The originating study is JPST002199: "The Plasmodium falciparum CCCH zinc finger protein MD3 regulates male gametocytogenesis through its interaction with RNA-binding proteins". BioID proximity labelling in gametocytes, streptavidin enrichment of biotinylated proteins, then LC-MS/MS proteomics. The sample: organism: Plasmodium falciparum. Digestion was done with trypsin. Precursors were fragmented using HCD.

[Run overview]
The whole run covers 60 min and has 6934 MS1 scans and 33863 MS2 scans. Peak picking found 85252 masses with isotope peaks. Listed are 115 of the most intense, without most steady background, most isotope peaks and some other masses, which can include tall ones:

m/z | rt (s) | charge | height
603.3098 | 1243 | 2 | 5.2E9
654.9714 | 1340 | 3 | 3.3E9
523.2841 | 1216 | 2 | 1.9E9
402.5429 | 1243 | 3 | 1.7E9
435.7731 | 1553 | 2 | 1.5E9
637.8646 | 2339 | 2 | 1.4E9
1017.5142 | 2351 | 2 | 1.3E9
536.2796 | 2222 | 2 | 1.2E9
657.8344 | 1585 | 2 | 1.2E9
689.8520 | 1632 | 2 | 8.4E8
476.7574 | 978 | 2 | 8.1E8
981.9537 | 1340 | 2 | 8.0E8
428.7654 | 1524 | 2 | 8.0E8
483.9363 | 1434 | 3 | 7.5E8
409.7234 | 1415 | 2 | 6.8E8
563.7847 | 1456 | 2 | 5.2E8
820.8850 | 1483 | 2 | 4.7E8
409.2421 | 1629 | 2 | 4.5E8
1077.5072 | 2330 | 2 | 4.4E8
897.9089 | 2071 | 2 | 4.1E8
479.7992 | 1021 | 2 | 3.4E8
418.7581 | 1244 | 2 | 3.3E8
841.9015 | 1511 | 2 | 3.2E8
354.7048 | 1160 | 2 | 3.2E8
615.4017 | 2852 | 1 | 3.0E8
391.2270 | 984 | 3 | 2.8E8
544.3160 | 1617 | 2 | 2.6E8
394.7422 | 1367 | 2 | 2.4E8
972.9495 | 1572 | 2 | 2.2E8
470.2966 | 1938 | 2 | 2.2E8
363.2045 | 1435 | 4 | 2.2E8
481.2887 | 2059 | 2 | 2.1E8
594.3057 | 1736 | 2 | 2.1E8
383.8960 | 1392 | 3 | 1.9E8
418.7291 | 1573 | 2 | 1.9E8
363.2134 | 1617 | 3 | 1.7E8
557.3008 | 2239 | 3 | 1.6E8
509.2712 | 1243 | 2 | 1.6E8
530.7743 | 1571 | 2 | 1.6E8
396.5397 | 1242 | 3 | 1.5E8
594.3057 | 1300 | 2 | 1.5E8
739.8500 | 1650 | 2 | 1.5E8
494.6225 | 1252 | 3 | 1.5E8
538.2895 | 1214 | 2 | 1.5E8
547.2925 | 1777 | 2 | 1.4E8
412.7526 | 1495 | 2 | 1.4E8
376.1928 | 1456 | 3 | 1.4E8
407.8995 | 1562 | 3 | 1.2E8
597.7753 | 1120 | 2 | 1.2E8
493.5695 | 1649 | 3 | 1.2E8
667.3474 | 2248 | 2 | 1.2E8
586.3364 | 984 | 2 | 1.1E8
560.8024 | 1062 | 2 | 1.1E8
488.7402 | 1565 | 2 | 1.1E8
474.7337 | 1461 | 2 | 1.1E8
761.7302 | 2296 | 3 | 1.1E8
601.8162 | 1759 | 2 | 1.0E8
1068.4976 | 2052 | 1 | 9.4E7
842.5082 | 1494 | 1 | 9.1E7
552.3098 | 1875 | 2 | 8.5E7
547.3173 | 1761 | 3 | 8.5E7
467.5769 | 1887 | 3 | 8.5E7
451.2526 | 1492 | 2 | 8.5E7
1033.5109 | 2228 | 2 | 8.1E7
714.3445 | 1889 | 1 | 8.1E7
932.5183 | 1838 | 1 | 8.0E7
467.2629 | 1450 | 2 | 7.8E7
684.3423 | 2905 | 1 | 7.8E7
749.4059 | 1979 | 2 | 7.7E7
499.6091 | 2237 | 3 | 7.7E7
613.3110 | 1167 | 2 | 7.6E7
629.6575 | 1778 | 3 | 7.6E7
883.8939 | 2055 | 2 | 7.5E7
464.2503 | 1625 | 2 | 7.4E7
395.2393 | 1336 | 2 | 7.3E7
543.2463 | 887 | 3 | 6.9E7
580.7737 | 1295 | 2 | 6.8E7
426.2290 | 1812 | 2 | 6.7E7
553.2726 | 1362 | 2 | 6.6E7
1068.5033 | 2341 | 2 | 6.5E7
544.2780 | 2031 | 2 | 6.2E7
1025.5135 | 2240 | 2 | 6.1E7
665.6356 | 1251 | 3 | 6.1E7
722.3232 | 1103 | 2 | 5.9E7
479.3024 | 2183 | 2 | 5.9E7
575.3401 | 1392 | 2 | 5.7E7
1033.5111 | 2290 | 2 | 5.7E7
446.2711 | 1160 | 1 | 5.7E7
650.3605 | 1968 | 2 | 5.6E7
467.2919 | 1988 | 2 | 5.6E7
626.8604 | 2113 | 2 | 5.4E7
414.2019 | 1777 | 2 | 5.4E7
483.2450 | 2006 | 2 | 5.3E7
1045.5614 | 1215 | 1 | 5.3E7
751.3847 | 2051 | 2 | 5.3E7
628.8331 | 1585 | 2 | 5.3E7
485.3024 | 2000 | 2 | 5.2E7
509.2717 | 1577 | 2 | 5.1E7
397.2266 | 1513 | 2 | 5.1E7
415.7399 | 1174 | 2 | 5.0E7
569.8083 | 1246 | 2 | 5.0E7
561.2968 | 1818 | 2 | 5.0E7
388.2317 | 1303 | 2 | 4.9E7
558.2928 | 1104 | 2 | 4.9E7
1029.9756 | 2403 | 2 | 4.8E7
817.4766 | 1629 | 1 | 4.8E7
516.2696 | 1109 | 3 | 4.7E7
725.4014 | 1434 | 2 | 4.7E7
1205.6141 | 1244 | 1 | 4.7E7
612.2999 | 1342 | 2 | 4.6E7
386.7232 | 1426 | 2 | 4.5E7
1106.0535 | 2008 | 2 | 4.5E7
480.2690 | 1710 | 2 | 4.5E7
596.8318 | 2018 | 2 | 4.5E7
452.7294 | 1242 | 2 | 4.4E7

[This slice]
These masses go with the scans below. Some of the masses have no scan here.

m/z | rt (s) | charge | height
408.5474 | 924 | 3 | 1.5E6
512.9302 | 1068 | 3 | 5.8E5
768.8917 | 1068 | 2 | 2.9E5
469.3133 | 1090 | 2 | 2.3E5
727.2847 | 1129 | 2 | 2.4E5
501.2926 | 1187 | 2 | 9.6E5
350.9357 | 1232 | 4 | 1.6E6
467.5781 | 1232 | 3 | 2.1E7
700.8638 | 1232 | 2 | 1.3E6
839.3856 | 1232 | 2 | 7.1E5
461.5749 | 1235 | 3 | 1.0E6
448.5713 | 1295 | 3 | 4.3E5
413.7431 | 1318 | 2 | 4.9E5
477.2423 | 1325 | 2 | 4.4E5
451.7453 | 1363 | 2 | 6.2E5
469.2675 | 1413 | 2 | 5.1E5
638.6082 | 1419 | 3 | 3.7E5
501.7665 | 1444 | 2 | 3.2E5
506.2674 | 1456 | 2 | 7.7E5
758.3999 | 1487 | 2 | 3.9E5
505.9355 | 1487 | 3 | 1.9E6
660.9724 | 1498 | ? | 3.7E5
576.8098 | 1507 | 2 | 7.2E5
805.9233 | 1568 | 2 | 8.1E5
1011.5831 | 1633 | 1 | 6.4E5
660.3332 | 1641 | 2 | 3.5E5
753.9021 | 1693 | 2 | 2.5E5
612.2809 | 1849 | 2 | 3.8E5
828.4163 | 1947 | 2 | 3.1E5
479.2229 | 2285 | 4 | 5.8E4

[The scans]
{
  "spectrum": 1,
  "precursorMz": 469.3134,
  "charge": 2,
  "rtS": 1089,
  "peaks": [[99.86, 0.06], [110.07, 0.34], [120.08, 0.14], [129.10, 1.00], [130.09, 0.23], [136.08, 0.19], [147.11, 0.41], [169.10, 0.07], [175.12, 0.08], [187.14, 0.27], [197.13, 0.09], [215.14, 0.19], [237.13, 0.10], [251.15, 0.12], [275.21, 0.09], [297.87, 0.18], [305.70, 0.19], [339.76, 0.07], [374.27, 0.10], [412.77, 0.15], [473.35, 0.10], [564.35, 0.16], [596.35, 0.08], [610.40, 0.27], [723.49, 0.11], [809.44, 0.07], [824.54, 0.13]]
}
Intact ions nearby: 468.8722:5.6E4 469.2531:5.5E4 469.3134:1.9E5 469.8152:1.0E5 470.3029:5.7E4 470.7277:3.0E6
Suggested sequence: LTIHVVKK
Match confidence: 99%
Annotation: H immonium (110.07), y1-H2O+ (129.10), y1-NH3+ (130.09), y1+ (147.11), a2+ (187.14), b2-H2O+ (197.13), b2+ (215.14), internal HV (237.13), internal IH (251.15), y2+ (275.21), y5++ (305.70), y3+ (374.27), y7++ (412.77), y4+ (473.35), b5+ (564.35), y5+ (610.40), y6+ (723.49), y7+ (824.54)

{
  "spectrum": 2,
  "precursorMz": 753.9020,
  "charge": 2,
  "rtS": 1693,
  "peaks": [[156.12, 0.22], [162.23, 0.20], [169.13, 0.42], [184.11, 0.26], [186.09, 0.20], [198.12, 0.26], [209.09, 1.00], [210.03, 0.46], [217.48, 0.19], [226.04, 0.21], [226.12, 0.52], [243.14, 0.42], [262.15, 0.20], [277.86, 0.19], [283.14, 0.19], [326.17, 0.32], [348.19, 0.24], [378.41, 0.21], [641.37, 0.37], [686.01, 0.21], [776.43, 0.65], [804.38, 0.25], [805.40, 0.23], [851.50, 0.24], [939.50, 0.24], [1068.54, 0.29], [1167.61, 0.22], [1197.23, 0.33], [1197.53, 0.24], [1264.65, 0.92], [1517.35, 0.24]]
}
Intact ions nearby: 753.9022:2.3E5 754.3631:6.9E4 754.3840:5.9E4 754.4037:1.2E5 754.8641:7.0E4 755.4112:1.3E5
Suggested sequence: NKPVEYPFAISNK
Match confidence: 99%
Annotation: b2-NH3+ (226.12), b2+ (243.14), internal PVE (326.17), y3+ (348.19), y7+ (776.43), y8+ (939.50), y9+ (1068.54), y10+ (1167.61), y11+ (1264.65)

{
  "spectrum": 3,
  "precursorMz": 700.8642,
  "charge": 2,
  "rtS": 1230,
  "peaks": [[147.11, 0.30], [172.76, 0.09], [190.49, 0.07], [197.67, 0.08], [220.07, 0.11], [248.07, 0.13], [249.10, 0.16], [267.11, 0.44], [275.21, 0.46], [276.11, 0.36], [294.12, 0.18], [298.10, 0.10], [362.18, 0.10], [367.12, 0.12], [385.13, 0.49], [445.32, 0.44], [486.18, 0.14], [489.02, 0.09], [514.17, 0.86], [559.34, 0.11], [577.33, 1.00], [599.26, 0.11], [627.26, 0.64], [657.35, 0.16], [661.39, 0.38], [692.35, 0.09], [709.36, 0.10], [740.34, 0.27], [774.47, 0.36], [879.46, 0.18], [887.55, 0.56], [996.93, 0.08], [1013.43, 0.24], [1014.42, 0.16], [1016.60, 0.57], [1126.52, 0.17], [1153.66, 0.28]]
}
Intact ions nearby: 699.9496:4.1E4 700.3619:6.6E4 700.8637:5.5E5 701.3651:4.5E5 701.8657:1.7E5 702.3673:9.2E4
Suggested sequence: SC[+57.0215]HELITDGLKK
Match confidence: 99%
Annotation: y1+ (147.11), a2+ (220.07), b2+ (248.07), internal HE-H2O (249.10), internal HE (267.11), y2+ (275.21), internal C[+57.0215]H (298.10), b3-H2O+ (367.12), b3+ (385.13), y4+ (445.32), b4+ (514.17), y10++ (577.33), a5+ (599.26), b5+ (627.26), y11++ (657.35), y6+ (661.39), precursor-NH3++ (692.35), b6+ (740.34), y7+ (774.47), y8+ (887.55), b9+ (1013.43), y9+ (1016.60), b10+ (1126.52), y10+ (1153.66)

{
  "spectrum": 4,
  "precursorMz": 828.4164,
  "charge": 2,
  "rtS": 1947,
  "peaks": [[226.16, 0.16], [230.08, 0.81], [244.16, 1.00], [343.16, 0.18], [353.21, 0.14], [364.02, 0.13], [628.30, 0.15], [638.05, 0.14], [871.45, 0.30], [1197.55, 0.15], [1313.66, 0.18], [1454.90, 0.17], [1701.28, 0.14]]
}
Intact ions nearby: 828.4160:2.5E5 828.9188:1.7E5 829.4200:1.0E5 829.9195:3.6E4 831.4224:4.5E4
Suggested sequence: DNITNNILDDNAVPK
Match confidence: 90%
Annotation: y2-H2O+ (226.16), b2+ (230.08), y2+ (244.16), b3+ (343.16), y8+ (871.45), y12+ (1313.66)

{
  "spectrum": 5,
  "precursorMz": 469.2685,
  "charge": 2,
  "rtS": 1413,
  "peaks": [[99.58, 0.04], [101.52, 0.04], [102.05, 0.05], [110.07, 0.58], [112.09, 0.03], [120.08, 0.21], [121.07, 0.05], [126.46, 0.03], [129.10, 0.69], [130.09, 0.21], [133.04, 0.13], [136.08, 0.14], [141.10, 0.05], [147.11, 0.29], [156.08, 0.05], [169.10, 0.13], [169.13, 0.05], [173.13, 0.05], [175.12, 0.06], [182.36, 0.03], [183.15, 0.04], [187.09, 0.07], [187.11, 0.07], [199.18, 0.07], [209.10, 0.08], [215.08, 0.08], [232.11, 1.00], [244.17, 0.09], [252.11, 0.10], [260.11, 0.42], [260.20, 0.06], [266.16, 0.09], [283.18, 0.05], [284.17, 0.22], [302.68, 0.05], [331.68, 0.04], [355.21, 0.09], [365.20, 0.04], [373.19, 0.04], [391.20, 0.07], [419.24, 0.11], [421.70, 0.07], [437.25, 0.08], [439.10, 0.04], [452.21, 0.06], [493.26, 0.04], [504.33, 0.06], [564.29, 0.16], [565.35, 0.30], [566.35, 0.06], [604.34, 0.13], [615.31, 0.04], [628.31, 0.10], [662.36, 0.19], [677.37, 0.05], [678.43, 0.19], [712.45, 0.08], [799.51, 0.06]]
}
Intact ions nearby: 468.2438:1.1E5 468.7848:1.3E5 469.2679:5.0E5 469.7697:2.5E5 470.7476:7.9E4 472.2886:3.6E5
Suggested sequence: C[+57.0215]VLPLAHK
Match confidence: 95%
Annotation: H immonium (110.07), y1-H2O+ (129.10), y1-NH3+ (130.09), a1+ (133.04), y1+ (147.11), internal AH (209.10), a2+ (232.11), b2+ (260.11), y2-H2O+ (266.16), y5++ (283.18), y2+ (284.17), y3+ (355.21), b3+ (373.19), internal PLAH (419.24), y5+ (565.35), y6+ (678.43)

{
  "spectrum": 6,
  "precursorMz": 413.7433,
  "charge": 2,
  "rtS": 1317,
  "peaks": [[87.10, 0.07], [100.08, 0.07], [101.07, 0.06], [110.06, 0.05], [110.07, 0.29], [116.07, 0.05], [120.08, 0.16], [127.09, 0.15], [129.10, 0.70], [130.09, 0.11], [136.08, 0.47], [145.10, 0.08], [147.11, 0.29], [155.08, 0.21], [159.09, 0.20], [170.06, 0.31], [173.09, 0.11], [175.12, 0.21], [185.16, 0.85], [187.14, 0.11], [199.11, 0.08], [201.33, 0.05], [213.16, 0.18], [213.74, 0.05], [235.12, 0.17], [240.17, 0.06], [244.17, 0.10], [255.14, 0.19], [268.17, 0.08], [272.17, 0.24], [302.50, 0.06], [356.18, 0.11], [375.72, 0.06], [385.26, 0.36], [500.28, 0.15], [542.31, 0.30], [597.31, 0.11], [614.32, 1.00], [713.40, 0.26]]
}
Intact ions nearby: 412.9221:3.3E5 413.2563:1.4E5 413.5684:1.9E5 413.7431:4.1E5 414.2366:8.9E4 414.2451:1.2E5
Suggested sequence: LVNDIPR
Match confidence: 99%
Annotation: y1+ (175.12), a2+ (185.16), b2+ (213.16), y2-NH3+ (255.14), y2+ (272.17), y3+ (385.26), y4+ (500.28), y5-NH3+ (597.31), y5+ (614.32), y6+ (713.40)

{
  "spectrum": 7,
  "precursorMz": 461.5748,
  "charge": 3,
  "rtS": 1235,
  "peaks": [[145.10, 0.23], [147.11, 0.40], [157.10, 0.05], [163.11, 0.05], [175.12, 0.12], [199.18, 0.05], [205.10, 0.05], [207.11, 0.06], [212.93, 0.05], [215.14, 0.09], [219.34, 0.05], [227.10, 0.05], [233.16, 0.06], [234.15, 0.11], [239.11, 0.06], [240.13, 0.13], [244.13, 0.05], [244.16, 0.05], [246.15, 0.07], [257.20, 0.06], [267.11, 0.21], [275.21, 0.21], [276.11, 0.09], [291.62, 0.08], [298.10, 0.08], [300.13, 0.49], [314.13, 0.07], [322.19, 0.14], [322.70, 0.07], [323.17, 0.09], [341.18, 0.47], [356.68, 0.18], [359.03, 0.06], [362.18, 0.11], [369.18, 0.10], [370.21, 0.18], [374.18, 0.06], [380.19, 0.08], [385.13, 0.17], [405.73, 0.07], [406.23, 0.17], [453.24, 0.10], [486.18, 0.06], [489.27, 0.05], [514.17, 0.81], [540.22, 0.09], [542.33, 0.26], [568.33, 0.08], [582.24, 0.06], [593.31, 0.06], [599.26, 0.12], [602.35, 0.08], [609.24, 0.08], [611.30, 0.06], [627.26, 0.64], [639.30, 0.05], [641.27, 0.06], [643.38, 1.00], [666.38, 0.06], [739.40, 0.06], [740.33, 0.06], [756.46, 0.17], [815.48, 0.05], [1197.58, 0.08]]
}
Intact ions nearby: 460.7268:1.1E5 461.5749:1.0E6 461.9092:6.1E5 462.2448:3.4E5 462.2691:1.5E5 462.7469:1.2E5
Against scan 3, this peptide measures about 18.01 Da lighter. Shared peaks include that scan's b3+, b4+, b5+, b6+, y1+ and y2+. Shifted by that mass, divided by the ion's charge: scan 3's y6+ to 643.38, y7+ to 756.46, y10++ to 568.33.
Suggested sequence: SC[+57.0215]HELITD[-18.0106]GLKK
Match confidence: 85%
Annotation: y1+ (147.11), internal IT (215.14), internal HE-CO (239.11), y2-H2O+ (257.20), internal HE (267.11), y2+ (275.21), internal C[+57.0215]H (298.10), b5++ (314.13), y6++ (322.19), internal HEL-H2O (362.18), internal ITD[-18.0106]G (369.18), internal HEL (380.19), b3+ (385.13), a4+ (486.18), b4+ (514.17), internal C[+57.0215]HEL (540.22), y5+ (542.33), y10++ (568.33), a5+ (599.26), b5-H2O+ (609.24), b5+ (627.26), y6+ (643.38), b6+ (740.33), y7+ (756.46)

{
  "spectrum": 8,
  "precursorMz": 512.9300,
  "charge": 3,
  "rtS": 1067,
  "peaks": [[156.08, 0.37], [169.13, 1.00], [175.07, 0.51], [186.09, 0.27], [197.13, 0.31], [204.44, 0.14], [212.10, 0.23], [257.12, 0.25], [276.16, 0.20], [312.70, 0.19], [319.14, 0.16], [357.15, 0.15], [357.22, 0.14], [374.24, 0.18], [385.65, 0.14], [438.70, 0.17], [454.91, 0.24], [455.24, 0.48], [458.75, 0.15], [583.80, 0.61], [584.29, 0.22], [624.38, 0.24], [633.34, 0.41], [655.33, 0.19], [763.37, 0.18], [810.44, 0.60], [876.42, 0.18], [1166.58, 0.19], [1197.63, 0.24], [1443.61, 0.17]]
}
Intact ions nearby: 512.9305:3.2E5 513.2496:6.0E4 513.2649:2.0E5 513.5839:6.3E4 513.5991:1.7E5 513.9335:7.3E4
Suggested sequence: SSPVNNQGEHIQVK
Match confidence: 90%
Annotation: b2+ (175.07), y5++ (312.70), internal NNQ (357.15), y3-NH3+ (357.22), y3+ (374.24), y12+++ (454.91), y10++ (583.80), y5+ (624.38), y11++ (633.34), y7+ (810.44), y10+ (1166.58)

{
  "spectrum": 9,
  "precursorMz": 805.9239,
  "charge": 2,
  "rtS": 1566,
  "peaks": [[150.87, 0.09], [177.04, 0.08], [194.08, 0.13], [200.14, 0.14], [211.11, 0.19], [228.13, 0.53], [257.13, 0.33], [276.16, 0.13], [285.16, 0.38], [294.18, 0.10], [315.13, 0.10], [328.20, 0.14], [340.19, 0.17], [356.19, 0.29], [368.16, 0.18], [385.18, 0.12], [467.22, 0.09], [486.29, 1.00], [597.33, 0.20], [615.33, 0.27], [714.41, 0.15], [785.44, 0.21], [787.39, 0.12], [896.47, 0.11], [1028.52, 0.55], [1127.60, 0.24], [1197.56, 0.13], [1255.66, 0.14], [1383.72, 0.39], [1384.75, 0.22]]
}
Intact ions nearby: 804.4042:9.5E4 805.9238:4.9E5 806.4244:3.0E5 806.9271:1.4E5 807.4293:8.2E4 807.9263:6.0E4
Suggested sequence: VQGAQVDQAVEPLEK
Match confidence: 99%
Annotation: a2+ (200.14), b2-NH3+ (211.11), b2+ (228.13), internal QGA (257.13), y2+ (276.16), b3+ (285.16), internal DQA (315.13), a4+ (328.20), internal EPL (340.19), b4+ (356.19), internal QGAQ (385.18), b5-NH3+ (467.22), y4+ (486.29), y5-H2O+ (597.33), y5+ (615.33), y6+ (714.41), y7+ (785.44), y8-NH3+ (896.47), y9+ (1028.52), y10+ (1127.60), y11+ (1255.66), y13+ (1383.72)

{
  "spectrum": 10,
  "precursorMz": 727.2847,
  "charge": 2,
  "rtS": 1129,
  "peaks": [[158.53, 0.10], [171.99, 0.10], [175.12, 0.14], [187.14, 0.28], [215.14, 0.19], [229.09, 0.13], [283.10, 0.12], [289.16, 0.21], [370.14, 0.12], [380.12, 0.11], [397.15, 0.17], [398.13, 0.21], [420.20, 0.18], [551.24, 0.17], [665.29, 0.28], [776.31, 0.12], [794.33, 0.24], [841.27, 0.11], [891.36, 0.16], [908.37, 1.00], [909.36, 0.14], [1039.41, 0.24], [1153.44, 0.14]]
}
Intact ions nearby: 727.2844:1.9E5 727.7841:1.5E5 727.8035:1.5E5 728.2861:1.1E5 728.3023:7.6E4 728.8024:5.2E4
Suggested sequence: EGNNMNENMMNR
Match confidence: 99%
Annotation: y1+ (175.12), internal NN (229.09), b3-H2O+ (283.10), y2+ (289.16), b4-H2O+ (397.15), b4-NH3+ (398.13), y3+ (420.20), y4+ (551.24), y5+ (665.29), y6-H2O+ (776.31), y6+ (794.33), y7-NH3+ (891.36), y7+ (908.37), y8+ (1039.41), y9+ (1153.44)

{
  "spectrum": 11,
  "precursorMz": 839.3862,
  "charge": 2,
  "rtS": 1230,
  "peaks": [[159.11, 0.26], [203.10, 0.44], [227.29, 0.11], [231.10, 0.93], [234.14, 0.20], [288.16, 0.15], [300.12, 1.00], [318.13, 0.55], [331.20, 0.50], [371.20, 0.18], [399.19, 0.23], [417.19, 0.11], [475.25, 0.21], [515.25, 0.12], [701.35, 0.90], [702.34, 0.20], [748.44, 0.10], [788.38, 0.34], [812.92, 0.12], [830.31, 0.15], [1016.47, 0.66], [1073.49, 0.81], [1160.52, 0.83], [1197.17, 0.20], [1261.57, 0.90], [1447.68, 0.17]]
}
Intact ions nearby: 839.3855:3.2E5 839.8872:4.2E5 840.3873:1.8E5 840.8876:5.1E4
Suggested sequence: TESVTSGPMSPEGSPSK
Match confidence: 99%
Annotation: a2+ (203.10), b2+ (231.10), y2+ (234.14), internal SVT (288.16), b3-H2O+ (300.12), b3+ (318.13), y3+ (331.20), b4-H2O+ (399.19), b4+ (417.19), y5+ (475.25), y7+ (701.35), y8+ (788.38), y10+ (1016.47), y11+ (1073.49), y12+ (1160.52), y13+ (1261.57), y15+ (1447.68)

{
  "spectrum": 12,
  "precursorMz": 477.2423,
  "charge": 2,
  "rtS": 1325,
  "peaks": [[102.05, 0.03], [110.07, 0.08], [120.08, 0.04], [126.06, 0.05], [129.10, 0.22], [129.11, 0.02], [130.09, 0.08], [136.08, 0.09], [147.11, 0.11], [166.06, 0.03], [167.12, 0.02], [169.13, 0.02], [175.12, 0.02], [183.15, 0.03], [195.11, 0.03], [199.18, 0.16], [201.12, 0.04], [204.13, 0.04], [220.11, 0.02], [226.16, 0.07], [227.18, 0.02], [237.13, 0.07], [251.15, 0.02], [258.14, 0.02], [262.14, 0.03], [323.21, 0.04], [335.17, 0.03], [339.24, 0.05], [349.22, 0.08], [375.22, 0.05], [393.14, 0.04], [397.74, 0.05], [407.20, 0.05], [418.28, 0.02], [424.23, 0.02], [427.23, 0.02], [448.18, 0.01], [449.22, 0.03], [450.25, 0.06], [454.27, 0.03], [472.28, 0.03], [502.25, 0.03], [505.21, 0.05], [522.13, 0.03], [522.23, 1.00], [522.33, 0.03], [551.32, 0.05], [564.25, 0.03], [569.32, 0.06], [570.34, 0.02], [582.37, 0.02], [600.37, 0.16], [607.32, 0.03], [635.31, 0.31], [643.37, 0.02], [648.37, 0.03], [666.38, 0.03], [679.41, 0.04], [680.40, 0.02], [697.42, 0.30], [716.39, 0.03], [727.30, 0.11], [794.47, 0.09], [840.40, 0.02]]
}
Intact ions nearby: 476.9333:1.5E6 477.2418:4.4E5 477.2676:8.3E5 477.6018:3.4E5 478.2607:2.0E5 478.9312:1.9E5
Suggested sequence: IIYDNMGK
Match confidence: 99%
Annotation: y1-H2O+ (129.10), y1-NH3+ (130.09), Y immonium (136.08), y1+ (147.11), a2+ (199.18), y2+ (204.13), b2+ (227.18), y3+ (335.17), y4+ (449.22), y5+ (564.25), y6+ (727.30), y7+ (840.40)
Further peaks fit a co-eluting peptide: RSYDIPPPKLDK (3+), giving y2+ (262.14), y3+ (375.22), b3+ (407.20), b4+ (522.23), y5+ (600.37), b5+ (635.31), y6+ (697.42), y7+ (794.47)

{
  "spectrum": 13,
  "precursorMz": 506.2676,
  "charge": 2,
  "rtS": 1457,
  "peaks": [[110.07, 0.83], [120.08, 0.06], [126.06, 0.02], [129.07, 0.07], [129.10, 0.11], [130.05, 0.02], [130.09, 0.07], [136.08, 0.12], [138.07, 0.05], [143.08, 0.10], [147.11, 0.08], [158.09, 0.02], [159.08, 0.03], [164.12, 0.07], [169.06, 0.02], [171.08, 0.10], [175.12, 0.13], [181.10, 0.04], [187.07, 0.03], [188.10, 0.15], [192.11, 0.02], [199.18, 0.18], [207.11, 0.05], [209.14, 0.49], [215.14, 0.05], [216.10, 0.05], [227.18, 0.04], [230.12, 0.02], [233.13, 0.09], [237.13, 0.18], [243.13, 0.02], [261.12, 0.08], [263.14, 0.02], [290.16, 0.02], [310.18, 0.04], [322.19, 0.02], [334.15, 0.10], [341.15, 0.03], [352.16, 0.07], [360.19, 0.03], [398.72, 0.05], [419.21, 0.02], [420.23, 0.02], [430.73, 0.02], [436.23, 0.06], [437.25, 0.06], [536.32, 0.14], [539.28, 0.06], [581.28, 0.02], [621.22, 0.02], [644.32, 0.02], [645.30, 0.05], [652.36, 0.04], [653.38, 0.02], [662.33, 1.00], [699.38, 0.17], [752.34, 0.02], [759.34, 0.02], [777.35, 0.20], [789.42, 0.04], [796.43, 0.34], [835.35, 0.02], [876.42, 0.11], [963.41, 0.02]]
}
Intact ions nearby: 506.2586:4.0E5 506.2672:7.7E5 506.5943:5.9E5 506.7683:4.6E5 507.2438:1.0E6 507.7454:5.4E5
Suggested sequence: NTPYVYVR
Match confidence: 99%
Annotation: Y immonium (136.08), y1-NH3+ (158.09), y1+ (175.12), a2+ (188.10), b2+ (216.10), internal PYV (360.19), y6++ (398.72), y3-NH3+ (420.23), y3+ (437.25), y4+ (536.32), y5+ (699.38), y6+ (796.43)

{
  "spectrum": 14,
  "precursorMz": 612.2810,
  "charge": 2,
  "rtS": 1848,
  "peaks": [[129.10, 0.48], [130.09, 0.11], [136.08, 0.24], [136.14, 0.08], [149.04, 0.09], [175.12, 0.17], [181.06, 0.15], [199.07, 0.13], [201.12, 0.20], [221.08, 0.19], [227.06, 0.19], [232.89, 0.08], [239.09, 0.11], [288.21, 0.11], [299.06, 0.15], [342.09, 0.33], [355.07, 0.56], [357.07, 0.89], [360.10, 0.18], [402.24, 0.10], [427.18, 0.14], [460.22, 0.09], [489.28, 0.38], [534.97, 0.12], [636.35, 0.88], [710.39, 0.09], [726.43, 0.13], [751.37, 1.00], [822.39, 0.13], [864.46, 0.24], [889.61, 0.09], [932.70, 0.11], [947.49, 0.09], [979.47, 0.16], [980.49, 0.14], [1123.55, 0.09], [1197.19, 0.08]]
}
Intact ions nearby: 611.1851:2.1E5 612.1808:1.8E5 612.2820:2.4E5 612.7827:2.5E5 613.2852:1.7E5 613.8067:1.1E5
Suggested sequence: EDDLDFSNLR
Match confidence: 99%
Annotation: y1+ (175.12), b2-H2O+ (227.06), y2+ (288.21), b3-H2O+ (342.09), b3+ (360.10), y3+ (402.24), y4+ (489.28), y5+ (636.35), y6+ (751.37), y7+ (864.46), y8+ (979.47)

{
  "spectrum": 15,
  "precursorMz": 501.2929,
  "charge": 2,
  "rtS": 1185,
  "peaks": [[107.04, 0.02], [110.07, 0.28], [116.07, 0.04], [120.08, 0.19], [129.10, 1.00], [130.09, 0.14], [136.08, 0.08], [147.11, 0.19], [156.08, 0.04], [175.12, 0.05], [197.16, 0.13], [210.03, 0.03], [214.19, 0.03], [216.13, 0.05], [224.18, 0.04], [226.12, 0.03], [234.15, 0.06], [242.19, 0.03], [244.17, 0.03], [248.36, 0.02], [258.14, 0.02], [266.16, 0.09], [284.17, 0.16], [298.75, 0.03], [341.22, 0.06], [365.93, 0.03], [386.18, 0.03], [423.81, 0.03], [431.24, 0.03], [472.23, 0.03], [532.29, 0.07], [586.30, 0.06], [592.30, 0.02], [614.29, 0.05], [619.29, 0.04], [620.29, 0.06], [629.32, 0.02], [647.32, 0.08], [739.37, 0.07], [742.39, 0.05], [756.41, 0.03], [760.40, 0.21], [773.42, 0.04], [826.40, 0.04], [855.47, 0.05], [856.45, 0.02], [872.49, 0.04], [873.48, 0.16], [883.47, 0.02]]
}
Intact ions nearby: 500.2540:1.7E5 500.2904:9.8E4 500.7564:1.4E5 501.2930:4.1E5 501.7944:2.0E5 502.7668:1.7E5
Suggested sequence: KILDTFHK
Match confidence: 99%
Annotation: H immonium (110.07), F immonium (120.08), y1-H2O+ (129.10), y1-NH3+ (130.09), y1+ (147.11), a2+ (214.19), b2-H2O+ (224.18), b2+ (242.19), y2-H2O+ (266.16), y2+ (284.17), internal TFH (386.18), y3+ (431.24), y4+ (532.29), y5+ (647.32), y6-H2O+ (742.39), y6+ (760.40), b7+ (855.47), y7-NH3+ (856.45), y7+ (873.48)

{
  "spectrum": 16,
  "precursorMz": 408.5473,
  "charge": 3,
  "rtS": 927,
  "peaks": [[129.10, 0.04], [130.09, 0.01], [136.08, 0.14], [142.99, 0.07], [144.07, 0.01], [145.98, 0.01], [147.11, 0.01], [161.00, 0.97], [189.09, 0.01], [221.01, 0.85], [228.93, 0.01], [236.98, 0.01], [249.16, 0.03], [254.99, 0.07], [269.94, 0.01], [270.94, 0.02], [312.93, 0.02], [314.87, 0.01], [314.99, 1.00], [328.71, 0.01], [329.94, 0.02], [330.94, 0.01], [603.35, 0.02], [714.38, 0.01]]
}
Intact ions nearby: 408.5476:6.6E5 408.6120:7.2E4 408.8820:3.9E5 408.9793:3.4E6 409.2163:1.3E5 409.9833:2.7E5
Suggested sequence: YIDTQDVNKK
Match confidence: 60%
Annotation: y1-H2O+ (129.10), y1-NH3+ (130.09), Y immonium (136.08), y1+ (147.11), a2+ (249.16), y5+ (603.35), y6-NH3+ (714.38)

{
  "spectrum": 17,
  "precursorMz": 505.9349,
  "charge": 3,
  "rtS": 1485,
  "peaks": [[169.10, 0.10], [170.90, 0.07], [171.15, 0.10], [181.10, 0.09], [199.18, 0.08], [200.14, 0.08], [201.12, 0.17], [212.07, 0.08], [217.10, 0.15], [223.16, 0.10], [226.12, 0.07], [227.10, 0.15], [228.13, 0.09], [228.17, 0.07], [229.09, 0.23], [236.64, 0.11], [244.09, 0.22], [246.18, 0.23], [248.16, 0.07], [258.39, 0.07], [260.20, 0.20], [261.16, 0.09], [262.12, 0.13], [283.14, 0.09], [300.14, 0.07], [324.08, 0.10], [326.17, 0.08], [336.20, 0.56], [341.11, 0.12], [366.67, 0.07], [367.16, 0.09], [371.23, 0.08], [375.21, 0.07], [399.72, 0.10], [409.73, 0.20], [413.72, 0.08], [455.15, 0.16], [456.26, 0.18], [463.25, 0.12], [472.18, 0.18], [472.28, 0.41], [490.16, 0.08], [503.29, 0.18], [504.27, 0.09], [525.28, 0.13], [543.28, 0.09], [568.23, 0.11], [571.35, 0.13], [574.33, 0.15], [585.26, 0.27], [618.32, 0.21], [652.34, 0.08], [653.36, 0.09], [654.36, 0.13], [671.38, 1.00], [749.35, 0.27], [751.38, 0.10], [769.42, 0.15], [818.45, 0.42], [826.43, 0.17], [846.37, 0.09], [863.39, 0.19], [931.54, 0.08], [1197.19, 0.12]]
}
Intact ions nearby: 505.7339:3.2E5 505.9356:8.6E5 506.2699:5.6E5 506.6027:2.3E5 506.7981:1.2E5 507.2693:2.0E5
Suggested sequence: NNENLIFPANNKK
Match confidence: 99%
Annotation: b2-NH3+ (212.07), b2+ (229.09), internal PAN (283.14), y6++ (336.20), b3-NH3+ (341.11), y7++ (409.73), b4-NH3+ (455.15), b4+ (472.18), y4+ (503.29), internal PANNK (525.28), b5-NH3+ (568.23), y5+ (574.33), b5+ (585.26), y6-NH3+ (654.36), y6+ (671.38), y7+ (818.45), y8+ (931.54)

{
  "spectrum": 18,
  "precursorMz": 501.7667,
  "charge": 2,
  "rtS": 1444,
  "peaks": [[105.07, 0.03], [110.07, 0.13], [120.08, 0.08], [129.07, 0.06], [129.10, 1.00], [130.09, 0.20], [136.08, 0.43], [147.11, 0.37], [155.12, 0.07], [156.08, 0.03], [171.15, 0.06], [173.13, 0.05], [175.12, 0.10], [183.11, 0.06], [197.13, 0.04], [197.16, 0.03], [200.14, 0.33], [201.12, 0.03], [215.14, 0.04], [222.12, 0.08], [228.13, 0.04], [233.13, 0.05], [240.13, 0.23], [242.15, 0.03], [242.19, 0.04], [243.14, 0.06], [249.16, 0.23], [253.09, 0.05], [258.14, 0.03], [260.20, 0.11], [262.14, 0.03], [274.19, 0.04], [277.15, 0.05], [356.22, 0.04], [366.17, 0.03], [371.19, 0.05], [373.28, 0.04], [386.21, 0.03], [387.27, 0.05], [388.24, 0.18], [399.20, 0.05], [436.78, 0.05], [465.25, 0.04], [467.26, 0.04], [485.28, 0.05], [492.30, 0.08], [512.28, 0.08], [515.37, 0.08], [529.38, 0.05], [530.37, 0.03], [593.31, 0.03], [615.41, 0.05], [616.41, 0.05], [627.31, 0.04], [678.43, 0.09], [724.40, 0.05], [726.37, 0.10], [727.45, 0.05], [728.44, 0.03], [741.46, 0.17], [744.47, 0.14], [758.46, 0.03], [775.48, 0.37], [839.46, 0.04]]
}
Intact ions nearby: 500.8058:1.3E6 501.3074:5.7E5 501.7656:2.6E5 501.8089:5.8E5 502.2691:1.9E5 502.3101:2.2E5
Suggested sequence: YLVDLHDK
Match confidence: 99%
Annotation: H immonium (110.07), y1-H2O+ (129.10), y1-NH3+ (130.09), Y immonium (136.08), y1+ (147.11), a2+ (249.16), y2+ (262.14), b2+ (277.15), y3+ (399.20), y4+ (512.28), y5+ (627.31), y6+ (726.37), y7+ (839.46)
Further peaks fit a co-eluting peptide: NLPYKIVR (2+), giving y1+ (175.12), b2+ (228.13), y2+ (274.19), y3+ (387.27), y4+ (515.37), y5+ (678.43), y6+ (775.48)

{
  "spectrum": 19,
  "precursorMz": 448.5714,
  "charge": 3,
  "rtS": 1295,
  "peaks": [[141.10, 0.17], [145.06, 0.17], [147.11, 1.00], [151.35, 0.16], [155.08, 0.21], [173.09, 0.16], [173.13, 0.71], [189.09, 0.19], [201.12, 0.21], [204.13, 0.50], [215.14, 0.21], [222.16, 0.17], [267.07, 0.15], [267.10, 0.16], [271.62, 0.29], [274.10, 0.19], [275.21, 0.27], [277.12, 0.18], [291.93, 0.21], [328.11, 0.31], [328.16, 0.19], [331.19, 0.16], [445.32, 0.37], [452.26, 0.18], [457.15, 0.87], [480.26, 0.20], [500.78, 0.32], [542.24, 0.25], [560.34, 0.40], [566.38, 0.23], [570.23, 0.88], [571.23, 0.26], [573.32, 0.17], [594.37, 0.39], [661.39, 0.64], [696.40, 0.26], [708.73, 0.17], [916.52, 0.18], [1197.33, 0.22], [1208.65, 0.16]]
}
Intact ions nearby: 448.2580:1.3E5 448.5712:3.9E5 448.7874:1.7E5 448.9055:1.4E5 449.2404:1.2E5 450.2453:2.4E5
Compared with scan 3, the neutral mass is about 57.02 Da lighter. Shared peaks include that scan's y1+, y2+, y4+ and y6+. Shifted by that mass: scan 3's b3+ to 328.11, b4+ to 457.15, b5+ to 570.23.
Suggested sequence: SCHELITDGLKK
Match confidence: 99%
Annotation: y1+ (147.11), internal IT (215.14), internal TDG (274.10), y2+ (275.21), b3+ (328.11), y6++ (331.19), y4+ (445.32), b4+ (457.15), a5+ (542.24), y5+ (560.34), b5+ (570.23), y6+ (661.39)

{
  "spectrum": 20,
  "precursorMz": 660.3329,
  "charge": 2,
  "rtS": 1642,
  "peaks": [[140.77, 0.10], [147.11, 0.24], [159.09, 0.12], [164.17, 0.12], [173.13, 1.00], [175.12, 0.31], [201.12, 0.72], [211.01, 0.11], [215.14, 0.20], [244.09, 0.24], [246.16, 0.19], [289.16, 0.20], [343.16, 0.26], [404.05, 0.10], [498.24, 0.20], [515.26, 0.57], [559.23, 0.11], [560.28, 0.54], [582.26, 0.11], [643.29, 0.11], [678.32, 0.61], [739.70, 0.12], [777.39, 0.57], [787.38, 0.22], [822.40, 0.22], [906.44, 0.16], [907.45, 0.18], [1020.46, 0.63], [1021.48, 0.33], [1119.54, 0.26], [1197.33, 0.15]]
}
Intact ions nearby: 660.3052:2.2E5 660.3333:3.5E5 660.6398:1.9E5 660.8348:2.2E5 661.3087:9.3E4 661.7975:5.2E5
Suggested sequence: SLVNEVYPENR
Match confidence: 99%
Annotation: a2+ (173.13), y1+ (175.12), b2+ (201.12), internal NE (244.09), y2+ (289.16), internal VNE (343.16), y4-NH3+ (498.24), y4+ (515.26), y9++ (560.28), y5+ (678.32), y6+ (777.39), b7-H2O+ (787.38), y7+ (906.44), y7+ isotope (907.45), y8+ (1020.46), y9+ (1119.54)

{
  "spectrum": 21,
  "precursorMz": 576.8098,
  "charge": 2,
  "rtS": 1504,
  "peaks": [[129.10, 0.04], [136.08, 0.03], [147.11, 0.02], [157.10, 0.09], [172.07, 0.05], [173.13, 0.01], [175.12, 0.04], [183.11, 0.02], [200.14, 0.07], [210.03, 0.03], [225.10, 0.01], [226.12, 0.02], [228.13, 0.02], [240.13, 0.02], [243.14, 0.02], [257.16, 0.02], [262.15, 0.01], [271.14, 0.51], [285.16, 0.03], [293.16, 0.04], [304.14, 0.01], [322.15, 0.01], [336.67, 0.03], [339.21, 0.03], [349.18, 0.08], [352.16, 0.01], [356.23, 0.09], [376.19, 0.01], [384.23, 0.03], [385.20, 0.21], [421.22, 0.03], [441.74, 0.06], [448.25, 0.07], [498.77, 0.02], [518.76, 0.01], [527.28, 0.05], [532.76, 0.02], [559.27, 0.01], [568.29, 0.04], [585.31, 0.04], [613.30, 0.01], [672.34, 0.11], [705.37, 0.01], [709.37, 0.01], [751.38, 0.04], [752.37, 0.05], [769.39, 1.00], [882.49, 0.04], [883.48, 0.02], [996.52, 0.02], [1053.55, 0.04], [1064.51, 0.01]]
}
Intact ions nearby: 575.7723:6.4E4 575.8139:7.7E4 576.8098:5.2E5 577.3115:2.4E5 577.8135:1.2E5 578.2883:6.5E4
Suggested sequence: AAQIHQDTLR
Match confidence: 45%
Annotation: y1+ (175.12), a3+ (243.14), b3+ (271.14), a4+ (356.23), y6-H2O++ (376.19), b4+ (384.23), y6++ (385.20), y7++ (441.74), precursor-NH3++ (568.29), y6-H2O+ (751.38), y6-NH3+ (752.37), y6+ (769.39), y7+ (882.49)

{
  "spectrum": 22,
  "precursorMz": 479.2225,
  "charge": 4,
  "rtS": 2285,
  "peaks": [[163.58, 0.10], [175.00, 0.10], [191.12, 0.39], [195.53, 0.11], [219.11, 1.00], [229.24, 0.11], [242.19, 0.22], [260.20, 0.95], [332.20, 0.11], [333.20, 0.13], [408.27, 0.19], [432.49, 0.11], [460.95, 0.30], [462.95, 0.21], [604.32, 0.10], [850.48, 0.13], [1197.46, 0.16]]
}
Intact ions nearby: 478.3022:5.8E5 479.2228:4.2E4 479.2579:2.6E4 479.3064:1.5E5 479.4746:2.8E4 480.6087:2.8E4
Suggested sequence: no reliable match

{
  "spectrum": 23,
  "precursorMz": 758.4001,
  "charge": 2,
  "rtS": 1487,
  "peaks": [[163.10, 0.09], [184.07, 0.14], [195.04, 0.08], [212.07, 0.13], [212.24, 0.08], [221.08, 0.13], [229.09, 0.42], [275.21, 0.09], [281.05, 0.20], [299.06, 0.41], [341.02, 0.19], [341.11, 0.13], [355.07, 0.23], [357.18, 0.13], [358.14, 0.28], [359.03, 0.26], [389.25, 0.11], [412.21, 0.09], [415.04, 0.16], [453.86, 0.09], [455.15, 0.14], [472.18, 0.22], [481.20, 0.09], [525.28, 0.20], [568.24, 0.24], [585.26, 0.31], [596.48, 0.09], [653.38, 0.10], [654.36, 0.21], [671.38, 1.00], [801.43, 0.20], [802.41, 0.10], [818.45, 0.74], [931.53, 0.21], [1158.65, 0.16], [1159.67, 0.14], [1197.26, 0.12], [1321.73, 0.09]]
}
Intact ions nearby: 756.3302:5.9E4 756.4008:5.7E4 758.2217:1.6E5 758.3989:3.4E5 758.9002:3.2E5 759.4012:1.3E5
The same neutral mass as scan 17, at another charge and at about the same time. The peaks in common include that scan's b2+, b4+, b5+, y6+ and y7+.
Suggested sequence: NNENLIFPANNKK
Match confidence: 99%
Annotation: b2-NH3+ (212.07), b2+ (229.09), y2+ (275.21), b3-NH3+ (341.11), internal ENL (357.18), b3+ (358.14), y3+ (389.25), b4-NH3+ (455.15), b4+ (472.18), internal PANNK (525.28), b5-NH3+ (568.24), b5+ (585.26), y6-NH3+ (654.36), y6+ (671.38), y7-NH3+ (801.43), y7+ (818.45)

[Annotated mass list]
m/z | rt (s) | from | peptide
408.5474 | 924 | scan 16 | YIDTQDVNKK (uncertain)
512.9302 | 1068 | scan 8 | SSPVNNQGEHIQVK
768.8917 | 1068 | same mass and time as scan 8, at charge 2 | SSPVNNQGEHIQVK
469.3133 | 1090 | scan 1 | LTIHVVKK
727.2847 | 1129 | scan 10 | EGNNMNENMMNR
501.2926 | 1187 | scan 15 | KILDTFHK
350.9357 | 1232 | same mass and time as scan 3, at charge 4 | SC[+57.0215]HELITDGLKK
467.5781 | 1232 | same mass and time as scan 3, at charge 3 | SC[+57.0215]HELITDGLKK
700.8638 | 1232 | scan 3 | SC[+57.0215]HELITDGLKK
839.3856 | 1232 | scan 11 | TESVTSGPMSPEGSPSK
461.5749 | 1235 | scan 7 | SC[+57.0215]HELITD[-18.0106]GLKK
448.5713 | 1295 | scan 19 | SCHELITDGLKK
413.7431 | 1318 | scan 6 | LVNDIPR
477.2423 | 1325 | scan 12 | IIYDNMGK
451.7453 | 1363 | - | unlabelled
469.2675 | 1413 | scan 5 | C[+57.0215]VLPLAHK
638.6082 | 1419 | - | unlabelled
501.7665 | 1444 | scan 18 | YLVDLHDK
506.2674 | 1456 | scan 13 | NTPYVYVR
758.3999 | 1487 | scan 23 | NNENLIFPANNKK
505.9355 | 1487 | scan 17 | NNENLIFPANNKK
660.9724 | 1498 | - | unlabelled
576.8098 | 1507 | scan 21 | AAQIHQDTLR (only a guess)
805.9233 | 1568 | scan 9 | VQGAQVDQAVEPLEK
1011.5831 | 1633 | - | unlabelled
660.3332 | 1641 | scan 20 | SLVNEVYPENR
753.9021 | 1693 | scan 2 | NKPVEYPFAISNK
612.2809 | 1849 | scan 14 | EDDLDFSNLR
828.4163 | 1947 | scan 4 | DNITNNILDDNAVPK
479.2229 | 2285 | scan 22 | unlabelled